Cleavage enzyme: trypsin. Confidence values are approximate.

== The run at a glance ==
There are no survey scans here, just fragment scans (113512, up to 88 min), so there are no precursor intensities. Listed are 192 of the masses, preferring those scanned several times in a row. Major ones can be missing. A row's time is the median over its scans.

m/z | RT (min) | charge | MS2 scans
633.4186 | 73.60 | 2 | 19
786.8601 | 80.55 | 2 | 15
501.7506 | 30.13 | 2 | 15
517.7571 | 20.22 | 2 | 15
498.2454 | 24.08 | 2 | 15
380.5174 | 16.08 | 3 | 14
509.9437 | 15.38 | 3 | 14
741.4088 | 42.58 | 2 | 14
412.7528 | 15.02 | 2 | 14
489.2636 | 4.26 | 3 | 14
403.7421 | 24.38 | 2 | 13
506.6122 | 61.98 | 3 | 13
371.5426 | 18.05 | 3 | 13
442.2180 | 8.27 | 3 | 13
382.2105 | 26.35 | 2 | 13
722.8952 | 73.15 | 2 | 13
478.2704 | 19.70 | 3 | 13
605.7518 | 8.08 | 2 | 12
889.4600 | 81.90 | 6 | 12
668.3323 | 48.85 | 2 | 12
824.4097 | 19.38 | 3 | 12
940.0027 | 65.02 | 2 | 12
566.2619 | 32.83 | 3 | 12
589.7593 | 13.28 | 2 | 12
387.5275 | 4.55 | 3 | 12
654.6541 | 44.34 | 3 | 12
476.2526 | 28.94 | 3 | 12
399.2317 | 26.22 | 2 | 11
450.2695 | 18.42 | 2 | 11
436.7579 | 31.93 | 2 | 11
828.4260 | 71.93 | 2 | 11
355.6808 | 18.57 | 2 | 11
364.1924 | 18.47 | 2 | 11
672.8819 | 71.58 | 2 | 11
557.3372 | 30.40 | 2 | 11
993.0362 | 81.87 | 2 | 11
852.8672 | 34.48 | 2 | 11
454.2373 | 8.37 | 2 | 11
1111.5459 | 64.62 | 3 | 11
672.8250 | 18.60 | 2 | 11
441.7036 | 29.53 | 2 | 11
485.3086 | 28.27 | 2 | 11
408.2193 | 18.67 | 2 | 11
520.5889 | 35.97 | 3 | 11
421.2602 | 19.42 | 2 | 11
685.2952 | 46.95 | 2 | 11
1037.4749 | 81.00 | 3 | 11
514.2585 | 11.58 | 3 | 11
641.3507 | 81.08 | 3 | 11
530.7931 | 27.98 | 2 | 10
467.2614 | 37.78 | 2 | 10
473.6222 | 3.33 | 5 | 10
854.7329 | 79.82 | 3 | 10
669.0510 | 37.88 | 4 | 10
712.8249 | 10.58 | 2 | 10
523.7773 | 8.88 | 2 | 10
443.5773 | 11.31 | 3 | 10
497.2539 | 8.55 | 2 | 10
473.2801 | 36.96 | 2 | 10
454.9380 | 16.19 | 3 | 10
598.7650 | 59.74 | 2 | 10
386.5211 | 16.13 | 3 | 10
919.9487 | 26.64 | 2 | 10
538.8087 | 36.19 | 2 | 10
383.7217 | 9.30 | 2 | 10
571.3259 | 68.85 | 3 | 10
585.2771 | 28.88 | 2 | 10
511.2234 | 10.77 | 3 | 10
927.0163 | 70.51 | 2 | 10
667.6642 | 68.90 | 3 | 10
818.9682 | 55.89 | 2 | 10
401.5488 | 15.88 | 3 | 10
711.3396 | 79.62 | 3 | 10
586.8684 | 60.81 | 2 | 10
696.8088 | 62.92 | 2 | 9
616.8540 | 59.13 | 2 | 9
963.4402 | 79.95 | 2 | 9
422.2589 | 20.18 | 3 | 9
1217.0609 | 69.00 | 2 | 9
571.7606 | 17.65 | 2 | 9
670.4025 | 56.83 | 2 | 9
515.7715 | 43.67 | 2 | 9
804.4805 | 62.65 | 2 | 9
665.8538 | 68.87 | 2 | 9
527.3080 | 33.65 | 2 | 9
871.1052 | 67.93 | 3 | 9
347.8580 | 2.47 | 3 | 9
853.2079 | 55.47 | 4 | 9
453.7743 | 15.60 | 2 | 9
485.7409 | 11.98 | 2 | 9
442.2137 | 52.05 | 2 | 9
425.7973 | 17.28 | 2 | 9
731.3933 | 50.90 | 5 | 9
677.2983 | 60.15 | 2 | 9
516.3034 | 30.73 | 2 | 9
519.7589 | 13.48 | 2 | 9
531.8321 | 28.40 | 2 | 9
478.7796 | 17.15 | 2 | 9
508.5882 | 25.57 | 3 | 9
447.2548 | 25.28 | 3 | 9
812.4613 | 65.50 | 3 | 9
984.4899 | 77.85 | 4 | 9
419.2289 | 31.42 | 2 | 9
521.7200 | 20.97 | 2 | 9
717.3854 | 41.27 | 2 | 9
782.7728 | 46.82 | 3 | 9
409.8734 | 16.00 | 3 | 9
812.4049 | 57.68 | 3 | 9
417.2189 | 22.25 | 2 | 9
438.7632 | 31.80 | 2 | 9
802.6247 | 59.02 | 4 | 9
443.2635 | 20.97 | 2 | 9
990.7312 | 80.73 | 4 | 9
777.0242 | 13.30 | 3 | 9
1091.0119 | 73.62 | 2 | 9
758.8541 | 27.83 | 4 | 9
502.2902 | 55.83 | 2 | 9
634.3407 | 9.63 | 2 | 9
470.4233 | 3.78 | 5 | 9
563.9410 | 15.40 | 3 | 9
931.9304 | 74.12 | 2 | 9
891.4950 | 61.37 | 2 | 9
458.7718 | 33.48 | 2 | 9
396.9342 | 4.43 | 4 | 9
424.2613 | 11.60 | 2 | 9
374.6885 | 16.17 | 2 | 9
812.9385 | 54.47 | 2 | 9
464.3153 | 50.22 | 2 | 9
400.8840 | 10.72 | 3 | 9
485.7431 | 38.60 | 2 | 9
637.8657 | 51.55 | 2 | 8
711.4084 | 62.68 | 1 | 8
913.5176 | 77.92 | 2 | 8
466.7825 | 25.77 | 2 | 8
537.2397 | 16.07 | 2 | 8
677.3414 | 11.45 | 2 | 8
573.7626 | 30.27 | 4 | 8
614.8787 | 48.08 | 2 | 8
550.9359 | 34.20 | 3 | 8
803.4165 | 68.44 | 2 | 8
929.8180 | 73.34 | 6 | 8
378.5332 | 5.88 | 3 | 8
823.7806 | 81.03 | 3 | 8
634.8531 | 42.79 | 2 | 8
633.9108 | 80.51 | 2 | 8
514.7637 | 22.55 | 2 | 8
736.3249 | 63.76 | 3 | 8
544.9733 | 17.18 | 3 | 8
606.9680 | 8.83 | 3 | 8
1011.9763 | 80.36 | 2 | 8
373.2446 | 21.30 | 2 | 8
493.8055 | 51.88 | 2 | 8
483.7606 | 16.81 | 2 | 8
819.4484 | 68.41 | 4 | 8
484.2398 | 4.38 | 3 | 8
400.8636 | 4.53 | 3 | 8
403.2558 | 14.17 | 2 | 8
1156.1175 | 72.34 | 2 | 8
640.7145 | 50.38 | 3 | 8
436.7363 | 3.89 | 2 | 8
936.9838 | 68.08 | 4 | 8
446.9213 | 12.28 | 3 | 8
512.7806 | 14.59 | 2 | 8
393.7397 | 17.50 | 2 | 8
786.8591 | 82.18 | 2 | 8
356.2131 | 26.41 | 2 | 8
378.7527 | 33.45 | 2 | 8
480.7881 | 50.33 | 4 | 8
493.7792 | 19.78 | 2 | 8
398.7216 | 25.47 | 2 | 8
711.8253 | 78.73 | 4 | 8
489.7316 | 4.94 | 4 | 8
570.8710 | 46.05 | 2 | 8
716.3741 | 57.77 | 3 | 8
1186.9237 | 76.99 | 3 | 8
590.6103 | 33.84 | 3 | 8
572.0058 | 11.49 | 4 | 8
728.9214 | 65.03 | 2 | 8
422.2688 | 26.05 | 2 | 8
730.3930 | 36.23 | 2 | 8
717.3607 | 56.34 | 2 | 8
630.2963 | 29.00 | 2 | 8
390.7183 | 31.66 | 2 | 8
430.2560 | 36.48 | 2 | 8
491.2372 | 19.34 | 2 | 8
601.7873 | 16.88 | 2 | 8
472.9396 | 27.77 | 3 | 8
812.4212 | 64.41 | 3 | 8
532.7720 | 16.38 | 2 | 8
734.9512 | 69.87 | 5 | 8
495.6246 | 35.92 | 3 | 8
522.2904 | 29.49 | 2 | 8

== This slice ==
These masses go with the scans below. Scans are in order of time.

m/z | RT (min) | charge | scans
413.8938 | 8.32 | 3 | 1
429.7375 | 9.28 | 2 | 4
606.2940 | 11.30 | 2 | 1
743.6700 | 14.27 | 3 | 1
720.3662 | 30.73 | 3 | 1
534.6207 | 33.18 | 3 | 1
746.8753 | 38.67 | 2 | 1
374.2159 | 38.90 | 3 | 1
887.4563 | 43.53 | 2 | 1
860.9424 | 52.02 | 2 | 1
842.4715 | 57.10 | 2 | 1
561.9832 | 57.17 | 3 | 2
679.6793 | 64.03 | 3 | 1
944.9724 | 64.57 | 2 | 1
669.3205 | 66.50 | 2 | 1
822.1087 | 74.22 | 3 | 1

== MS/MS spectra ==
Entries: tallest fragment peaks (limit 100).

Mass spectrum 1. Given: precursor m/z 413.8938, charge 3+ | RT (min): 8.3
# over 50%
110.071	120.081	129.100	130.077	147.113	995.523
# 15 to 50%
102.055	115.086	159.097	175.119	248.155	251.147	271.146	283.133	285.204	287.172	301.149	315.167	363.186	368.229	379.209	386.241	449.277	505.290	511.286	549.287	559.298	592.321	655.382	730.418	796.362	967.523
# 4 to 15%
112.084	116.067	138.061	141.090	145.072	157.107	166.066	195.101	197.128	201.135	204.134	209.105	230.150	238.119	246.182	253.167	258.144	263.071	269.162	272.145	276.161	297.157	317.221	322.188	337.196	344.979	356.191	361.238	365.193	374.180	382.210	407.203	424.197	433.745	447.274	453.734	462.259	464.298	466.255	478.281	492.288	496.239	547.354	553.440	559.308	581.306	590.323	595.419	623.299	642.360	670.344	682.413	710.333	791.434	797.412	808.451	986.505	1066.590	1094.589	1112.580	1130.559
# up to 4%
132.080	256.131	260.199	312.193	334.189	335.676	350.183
Candidate peptides:
1) AHGVINVSVSEK (prob. 99%)
Explained peaks: 102.055 imm. E, 110.071 imm. H, 147.113 y1, 209.105 b2, 258.144 y2-H2O, 337.196 b7-H2O^2+, 363.186 y3, 365.193 b4, 462.259 y4, 478.281 b5, 549.287 y5, 592.321 b6

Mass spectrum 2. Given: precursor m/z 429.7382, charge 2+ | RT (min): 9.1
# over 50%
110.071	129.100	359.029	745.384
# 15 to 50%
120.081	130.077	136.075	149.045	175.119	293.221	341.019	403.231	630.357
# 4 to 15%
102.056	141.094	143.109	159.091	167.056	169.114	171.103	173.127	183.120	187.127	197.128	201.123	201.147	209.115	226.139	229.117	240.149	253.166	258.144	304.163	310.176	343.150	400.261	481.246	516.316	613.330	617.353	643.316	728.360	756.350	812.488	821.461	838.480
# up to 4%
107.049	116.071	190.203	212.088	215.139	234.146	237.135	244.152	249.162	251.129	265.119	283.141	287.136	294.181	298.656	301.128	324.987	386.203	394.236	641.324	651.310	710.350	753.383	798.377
Candidate peptides:
1) LDNLVER (prob. 98%)
Explained peaks: 102.056 imm. E, 175.119 y1, 201.123 a2, 229.117 b2, 287.136 y2-NH3, 304.163 y2, 386.203 y3-NH3, 403.231 y3, 516.316 y4, 613.330 y5-NH3, 630.357 y5, 728.360 y6-NH3, 745.384 y6

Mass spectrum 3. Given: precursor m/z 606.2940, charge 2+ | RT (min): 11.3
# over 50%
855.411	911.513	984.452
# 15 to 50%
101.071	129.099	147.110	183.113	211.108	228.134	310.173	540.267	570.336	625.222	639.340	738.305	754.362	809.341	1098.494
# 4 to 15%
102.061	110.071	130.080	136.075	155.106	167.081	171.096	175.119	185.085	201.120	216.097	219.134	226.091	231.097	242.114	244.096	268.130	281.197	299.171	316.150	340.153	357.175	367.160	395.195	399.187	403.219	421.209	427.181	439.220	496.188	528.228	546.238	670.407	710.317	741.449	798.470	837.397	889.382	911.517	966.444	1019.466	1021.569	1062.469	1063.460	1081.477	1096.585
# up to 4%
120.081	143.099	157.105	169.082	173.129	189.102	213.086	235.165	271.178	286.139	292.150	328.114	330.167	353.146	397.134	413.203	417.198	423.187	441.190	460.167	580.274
Candidate peptides:
1) LNETDVTEYK (prob. 99%)
Explained peaks: 136.075 imm. Y, 147.110 y1, 211.108 b2-NH3, 213.086 int ET-H2O, 228.134 b2, 231.097 int ET, 310.173 y2, 316.150 int TDV, 330.167 int VTE, 340.153 b3-NH3, 357.175 b3, 417.198 int TDVT, 421.209 y3-H2O, 439.220 y3, 460.167 int NETD, 540.267 y4, 639.340 y5, 754.362 y6, 837.397 y7-H2O, 855.411 y7, 966.444 y8-H2O, 984.452 y8, 1081.477 y9-NH3, 1098.494 y9

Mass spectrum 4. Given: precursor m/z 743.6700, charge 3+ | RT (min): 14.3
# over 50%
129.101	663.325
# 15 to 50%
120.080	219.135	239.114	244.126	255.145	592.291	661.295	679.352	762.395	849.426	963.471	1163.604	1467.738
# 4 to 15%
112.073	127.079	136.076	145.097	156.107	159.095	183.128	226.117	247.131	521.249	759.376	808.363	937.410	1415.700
Candidate peptides:
1) THSTYAFENNTNSVAASQMR (prob. 98%)
Explained peaks: 120.080 imm. F, 136.076 imm. Y, 239.114 b2, 521.249 y4, 592.291 y5, 661.295 b6, 663.325 y6, 762.395 y7, 808.363 b7, 849.426 y8, 937.410 b8, 963.471 y9

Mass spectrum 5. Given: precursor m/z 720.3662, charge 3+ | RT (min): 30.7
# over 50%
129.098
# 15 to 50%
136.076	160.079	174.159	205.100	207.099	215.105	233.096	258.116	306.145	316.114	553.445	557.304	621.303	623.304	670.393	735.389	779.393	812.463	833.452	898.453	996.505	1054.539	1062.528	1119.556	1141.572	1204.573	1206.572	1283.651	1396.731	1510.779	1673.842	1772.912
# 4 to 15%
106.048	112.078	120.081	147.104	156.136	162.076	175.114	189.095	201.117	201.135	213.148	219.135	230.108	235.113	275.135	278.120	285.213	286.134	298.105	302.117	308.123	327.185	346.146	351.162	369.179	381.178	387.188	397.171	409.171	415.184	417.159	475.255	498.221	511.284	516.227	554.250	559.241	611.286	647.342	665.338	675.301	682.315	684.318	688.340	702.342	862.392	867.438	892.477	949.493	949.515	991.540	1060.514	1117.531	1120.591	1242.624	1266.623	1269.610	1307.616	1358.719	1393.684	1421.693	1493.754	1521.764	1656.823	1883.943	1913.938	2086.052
Candidate peptides:
1) AGEQVYNIYGNHPNAEILR with an M+1 precursor (prob. 90%)
Explained peaks: 136.076 imm. Y, 812.463 y7, 949.515 y8, 1120.591 y10, 1266.623 y11-NH3, 1283.651 y11, 1396.731 y12, 1493.754 y13-NH3, 1510.779 y13, 1656.823 y14-NH3, 1673.842 y14, 1772.912 y15, 1883.943 y16-NH3

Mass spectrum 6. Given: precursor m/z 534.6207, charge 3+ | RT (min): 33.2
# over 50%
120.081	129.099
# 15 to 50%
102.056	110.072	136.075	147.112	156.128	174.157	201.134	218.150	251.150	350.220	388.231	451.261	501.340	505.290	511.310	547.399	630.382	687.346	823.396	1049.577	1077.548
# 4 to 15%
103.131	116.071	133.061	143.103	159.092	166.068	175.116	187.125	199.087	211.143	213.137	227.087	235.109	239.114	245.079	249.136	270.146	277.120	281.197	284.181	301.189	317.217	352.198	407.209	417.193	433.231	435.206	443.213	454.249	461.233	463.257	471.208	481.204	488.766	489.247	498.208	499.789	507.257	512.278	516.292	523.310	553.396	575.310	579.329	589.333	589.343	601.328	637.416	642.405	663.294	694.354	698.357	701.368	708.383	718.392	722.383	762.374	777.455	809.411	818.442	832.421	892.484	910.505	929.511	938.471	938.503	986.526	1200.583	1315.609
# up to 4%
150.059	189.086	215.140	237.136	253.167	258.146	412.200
Candidate peptides:
1) IHVTQEDFELAVAK with an M+2 precursor (prob. 99%)
Explained peaks: 102.056 imm. E, 110.072 imm. H, 120.081 imm. F, 147.112 y1, 218.150 y2, 251.150 b2, 317.217 y3, 350.220 b3, 412.200 b7^2+, 451.261 b4, 501.340 y5, 579.329 b5, 630.382 y6, 777.455 y7, 823.396 b7, 892.484 y8

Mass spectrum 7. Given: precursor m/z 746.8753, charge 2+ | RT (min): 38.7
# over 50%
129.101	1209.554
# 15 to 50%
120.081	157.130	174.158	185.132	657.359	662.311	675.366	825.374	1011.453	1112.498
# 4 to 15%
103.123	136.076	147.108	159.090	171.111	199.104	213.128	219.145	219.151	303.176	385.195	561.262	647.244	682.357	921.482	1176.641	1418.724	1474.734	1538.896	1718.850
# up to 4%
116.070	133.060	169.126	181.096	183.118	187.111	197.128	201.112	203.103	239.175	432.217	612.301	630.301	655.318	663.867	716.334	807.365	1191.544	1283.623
Candidate peptides:
1) IAVPTWYTEEQR (prob. 99%)
Explained peaks: 136.076 imm. Y, 159.090 imm. W, 171.111 int AV, 197.128 int VP, 303.176 y2, 432.217 y3, 561.262 y4, 662.311 y5, 807.365 y6-H2O, 825.374 y6, 1011.453 y7, 1112.498 y8, 1191.544 y9-H2O, 1209.554 y9

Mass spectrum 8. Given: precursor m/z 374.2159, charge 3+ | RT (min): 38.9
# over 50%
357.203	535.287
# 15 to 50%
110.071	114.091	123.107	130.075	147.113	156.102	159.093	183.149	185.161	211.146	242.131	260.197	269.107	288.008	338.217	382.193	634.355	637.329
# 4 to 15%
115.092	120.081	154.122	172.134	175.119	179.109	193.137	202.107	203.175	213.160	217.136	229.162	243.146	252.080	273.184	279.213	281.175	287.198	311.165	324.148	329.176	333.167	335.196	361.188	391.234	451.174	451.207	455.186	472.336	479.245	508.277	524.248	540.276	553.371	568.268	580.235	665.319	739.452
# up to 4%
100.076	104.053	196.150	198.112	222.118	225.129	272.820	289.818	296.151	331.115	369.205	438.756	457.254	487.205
Candidate peptides:
1) LMHWPVPLK (prob. 98%)
Explained peaks: 104.053 imm. M, 110.071 imm. H, 147.113 y1, 159.093 imm. W, 217.136 a2, 260.197 y2, 333.167 b5^2+, 382.193 b3, 438.756 y7^2+, 455.186 int MHW, 540.276 a4, 553.371 y5, 568.268 b4, 637.329 a5, 665.319 b5, 739.452 y6

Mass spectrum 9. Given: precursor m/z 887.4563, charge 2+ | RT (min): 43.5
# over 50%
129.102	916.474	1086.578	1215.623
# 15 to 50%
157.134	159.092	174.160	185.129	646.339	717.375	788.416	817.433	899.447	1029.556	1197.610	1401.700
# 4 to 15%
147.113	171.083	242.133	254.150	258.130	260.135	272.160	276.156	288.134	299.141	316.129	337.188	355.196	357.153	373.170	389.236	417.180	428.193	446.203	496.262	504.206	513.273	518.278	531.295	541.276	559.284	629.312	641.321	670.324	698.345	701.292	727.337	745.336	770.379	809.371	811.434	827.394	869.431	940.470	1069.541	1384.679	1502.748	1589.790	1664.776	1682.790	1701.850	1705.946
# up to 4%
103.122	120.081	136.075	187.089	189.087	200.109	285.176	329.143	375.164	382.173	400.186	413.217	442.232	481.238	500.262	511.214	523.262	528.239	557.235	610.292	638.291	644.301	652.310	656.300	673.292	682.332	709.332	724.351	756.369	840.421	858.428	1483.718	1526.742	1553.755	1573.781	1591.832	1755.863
Candidate peptides:
1) IASTWEGIQAAQELEK (prob. 99%)
Explained peaks: 129.102 y1-H2O, 147.113 y1, 157.134 a2, 159.092 imm. W, 185.129 b2, 189.087 int ST, 254.150 b3-H2O, 272.160 b3, 276.156 y2, 288.134 int TW, 316.129 int WE, 329.143 int AQE, 355.196 b4-H2O, 357.153 int STW-H2O, 375.164 int STW, 389.236 y3, 417.180 int TWE, 442.232 int AQEL, 446.203 int ASTW, 504.206 int STWE, 518.278 y4, 531.295 a5, 541.276 b5-H2O, 559.284 b5, 629.312 y5-NH3, 646.339 y5, 670.324 b6-H2O, 717.375 y6, 727.337 b7-H2O, 788.416 y7, 840.421 b8-H2O, 858.428 b8, 899.447 y8-NH3, 916.474 y8, 1029.556 y9, 1069.541 y10-NH3, 1086.578 y10, 1197.610 y11-H2O, 1215.623 y11, 1384.679 y12-NH3, 1401.700 y12, 1502.748 y13, 1589.790 y14

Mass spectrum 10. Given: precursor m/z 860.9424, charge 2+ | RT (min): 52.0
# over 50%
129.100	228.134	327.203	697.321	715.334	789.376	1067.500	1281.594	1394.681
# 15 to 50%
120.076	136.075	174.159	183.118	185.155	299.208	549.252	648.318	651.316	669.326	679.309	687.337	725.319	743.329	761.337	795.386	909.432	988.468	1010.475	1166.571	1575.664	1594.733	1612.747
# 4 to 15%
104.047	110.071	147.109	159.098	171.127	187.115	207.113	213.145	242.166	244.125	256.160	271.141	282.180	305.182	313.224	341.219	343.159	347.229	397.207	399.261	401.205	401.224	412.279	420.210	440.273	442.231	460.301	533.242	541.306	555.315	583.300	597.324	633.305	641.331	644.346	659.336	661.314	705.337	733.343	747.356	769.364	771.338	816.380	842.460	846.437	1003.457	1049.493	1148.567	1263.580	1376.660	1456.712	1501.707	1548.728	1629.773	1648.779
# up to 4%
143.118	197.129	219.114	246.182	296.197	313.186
Candidate peptides:
1) GAVVIDVGTNFVEDASK (prob. 99%)
Explained peaks: 228.134 b3, 299.208 a4, 305.182 y3, 327.203 b4, 420.210 y4, 549.252 y5, 555.315 b6, 648.318 y6, 795.386 y7, 909.432 y8, 1010.475 y9, 1049.493 y10-H2O, 1067.500 y10, 1148.567 y11-H2O, 1166.571 y11, 1263.580 y12-H2O, 1281.594 y12, 1376.660 y13-H2O, 1394.681 y13

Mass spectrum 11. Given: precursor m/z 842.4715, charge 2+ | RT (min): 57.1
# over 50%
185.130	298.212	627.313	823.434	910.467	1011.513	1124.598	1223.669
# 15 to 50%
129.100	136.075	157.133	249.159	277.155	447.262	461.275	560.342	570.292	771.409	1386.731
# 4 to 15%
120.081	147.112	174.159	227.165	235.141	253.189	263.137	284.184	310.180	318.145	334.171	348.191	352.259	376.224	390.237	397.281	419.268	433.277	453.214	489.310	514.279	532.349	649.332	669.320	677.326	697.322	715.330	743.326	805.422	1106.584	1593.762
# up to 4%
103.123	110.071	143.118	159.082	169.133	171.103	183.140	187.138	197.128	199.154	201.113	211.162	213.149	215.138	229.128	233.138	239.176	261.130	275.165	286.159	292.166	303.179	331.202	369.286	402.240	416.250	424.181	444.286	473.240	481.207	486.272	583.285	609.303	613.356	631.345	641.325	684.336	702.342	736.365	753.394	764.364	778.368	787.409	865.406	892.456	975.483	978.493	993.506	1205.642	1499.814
Candidate peptides:
1) ALLYVITSPVGPYYK (prob. 99%)
Explained peaks: 136.075 imm. Y, 147.112 y1, 157.133 a2, 169.133 int PV-CO, 185.130 b2, 197.128 int PV, 215.138 int IT, 249.159 int LY-CO, 263.137 int YV, 277.155 int LY, 292.166 y2-H2O, 298.212 b3, 310.180 y2, 318.145 int GPY, 376.224 int LYV, 390.237 int LLY, 461.275 b4, 473.240 y3, 481.207 int GPYY, 489.310 int LLYV, 532.349 a5, 560.342 b5, 570.292 y4, 627.313 y5, 677.326 int PVGPYY, 823.434 y7, 892.456 y8-H2O, 910.467 y8, 993.506 y9-H2O, 1011.513 y9, 1106.584 y10-H2O, 1124.598 y10, 1223.669 y11, 1386.731 y12, 1499.814 y13

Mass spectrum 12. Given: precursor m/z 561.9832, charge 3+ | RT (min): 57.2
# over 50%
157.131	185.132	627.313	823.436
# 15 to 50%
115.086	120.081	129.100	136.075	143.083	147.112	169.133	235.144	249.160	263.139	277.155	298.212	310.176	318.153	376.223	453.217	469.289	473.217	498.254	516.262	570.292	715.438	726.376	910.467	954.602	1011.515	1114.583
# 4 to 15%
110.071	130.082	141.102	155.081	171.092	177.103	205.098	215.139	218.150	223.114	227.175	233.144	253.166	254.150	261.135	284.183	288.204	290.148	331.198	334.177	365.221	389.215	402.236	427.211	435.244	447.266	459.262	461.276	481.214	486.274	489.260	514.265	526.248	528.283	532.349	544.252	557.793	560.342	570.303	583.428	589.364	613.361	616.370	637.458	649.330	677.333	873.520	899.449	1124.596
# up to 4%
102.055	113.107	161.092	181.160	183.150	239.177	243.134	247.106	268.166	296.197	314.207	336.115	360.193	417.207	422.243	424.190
The same neutral mass as scan 11, in a different charge state and at about the same time. Recurring here: that scan's y1, y2, y4, y5, y7, y8, y9 and y10.
Candidate peptides:
1) ALLYVITSPVGPYYK (prob. 99%)
Explained peaks: 136.075 imm. Y, 147.112 y1, 155.081 int GP, 157.131 a2, 215.139 int IT, 227.175 int LL, 235.144 int YV-CO, 249.160 int LY-CO, 254.150 int PVG, 263.139 int YV, 277.155 int LY, 296.197 int VIT-H2O, 298.212 b3, 310.176 y2, 314.207 int VIT, 376.223 int LYV, 424.190 int PYY, 461.276 b4, 514.265 int PVGPY, 532.349 a5, 560.342 b5, 570.292 y4, 627.313 y5, 677.333 int PVGPYY, 726.376 y6, 823.436 y7, 910.467 y8, 1011.515 y9, 1124.596 y10

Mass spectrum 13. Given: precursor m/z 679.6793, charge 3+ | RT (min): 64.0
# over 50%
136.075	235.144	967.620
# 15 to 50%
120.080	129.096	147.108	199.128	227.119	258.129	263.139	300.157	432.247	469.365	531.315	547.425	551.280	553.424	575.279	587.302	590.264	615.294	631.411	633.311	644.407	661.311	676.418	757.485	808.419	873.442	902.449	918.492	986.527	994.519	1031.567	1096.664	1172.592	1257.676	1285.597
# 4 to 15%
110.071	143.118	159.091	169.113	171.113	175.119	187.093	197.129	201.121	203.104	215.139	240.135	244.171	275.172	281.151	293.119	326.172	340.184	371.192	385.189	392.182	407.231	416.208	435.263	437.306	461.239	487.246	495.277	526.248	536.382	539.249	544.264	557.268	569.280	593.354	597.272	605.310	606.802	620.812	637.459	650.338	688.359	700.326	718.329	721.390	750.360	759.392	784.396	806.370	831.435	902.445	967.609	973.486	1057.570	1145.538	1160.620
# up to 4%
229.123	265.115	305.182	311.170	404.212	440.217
Candidate peptides:
1) M(+15.99)TRSSVLADALNAINNAEK with an M+3 precursor (prob. 70%)
Explained peaks: 371.192 y7-H2O^2+, 461.239 y4, 557.268 y5-H2O, 575.279 y5, 661.311 b6-NH3, 688.359 y6, 721.390 b14-H2O^2+, 759.392 y7, 873.442 y8, 986.527 y9, 1057.570 y10, 1172.592 y11

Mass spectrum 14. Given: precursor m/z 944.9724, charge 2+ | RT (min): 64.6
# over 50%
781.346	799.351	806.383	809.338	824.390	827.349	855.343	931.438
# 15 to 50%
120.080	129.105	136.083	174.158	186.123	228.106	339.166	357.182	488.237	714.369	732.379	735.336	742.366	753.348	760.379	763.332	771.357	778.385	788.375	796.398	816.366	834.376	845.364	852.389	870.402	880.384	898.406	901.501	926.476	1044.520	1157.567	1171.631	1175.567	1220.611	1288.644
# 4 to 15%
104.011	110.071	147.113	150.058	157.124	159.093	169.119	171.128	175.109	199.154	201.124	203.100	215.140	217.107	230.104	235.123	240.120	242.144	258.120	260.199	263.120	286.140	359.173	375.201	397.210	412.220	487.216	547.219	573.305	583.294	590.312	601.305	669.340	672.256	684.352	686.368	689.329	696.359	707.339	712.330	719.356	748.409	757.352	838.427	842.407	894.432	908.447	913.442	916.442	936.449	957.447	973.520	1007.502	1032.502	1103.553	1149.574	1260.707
Candidate peptides:
1) ELNMIIMLPDENTDLK (prob. 99%)
Explained peaks: 147.113 y1, 215.140 a2, 260.199 y2, 339.166 b3-H2O, 357.182 b3, 573.305 a5, 583.294 b5-H2O, 590.312 y5, 601.305 b5, 719.356 y6, 816.366 y7-H2O, 834.376 y7, 913.442 y8-H2O, 931.438 y8, 936.449 precursor-NH3^2+, 1044.520 y9, 1157.567 y10-H2O, 1175.567 y10, 1288.644 y11

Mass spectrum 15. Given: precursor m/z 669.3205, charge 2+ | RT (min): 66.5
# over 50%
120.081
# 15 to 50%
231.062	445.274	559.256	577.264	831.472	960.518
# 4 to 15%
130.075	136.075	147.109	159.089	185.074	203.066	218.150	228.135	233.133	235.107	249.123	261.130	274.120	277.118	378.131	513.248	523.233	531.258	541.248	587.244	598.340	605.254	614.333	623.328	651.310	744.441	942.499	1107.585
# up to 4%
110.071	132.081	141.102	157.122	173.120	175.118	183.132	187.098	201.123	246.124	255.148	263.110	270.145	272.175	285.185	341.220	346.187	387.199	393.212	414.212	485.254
Candidate peptides:
1) DDFESWLNLAK (prob. 99%)
Explained peaks: 120.081 imm. F, 159.089 imm. W, 201.123 y2-NH3, 203.066 a2, 218.150 y2, 228.135 int LN, 231.062 b2, 246.124 int SW-CO, 249.123 int FE-CO, 274.120 int SW, 277.118 int FE, 341.220 int LNL, 378.131 b3, 414.212 int WLN, 445.274 y4, 744.441 y6, 831.472 y7, 942.499 y8-H2O, 960.518 y8, 1107.585 y9

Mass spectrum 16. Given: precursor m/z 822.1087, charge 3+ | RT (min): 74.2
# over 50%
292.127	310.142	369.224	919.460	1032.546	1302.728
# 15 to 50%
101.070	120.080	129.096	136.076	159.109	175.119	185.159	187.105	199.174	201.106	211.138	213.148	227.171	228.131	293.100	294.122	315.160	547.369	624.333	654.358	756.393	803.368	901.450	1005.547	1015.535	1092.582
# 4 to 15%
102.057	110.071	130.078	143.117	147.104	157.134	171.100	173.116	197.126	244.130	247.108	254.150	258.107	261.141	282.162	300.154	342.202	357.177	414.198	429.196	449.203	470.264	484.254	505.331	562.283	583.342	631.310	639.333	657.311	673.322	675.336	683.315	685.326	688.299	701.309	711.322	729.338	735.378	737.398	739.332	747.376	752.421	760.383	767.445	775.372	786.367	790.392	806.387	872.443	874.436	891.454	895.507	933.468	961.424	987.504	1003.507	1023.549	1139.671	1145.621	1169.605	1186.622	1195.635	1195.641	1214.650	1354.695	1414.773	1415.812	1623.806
Candidate peptides:
1) EAVELPLVQADLYQQIGIDPPR (prob. 99%)
Explained peaks: 101.070 imm. Q, 102.057 a1, 136.076 imm. Y, 175.119 y1, 300.154 b3, 369.224 y3, 429.196 b4, 484.254 y4, 639.333 b6, 654.358 y6, 752.421 b7, 767.445 y7, 895.507 y8, 1005.547 y9-H2O, 1023.549 y9, 1169.605 y10-NH3, 1186.622 y10

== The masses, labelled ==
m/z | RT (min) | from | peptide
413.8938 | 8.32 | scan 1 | AHGVINVSVSEK
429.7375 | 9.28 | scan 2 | LDNLVER
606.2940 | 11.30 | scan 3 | LNETDVTEYK
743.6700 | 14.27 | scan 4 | THSTYAFENNTNSVAASQMR
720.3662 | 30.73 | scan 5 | AGEQVYNIYGNHPNAEILR with an M+1 precursor
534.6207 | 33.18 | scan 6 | IHVTQEDFELAVAK with an M+2 precursor
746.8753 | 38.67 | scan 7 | IAVPTWYTEEQR
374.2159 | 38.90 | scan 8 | LMHWPVPLK
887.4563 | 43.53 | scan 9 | IASTWEGIQAAQELEK
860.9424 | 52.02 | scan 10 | GAVVIDVGTNFVEDASK
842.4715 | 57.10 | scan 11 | ALLYVITSPVGPYYK
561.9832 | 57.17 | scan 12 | ALLYVITSPVGPYYK
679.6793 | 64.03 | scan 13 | M(+15.99)TRSSVLADALNAINNAEK with an M+3 precursor (uncertain)
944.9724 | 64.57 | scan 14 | ELNMIIMLPDENTDLK
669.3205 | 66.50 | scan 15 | DDFESWLNLAK
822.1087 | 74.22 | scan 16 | EAVELPLVQADLYQQIGIDPPR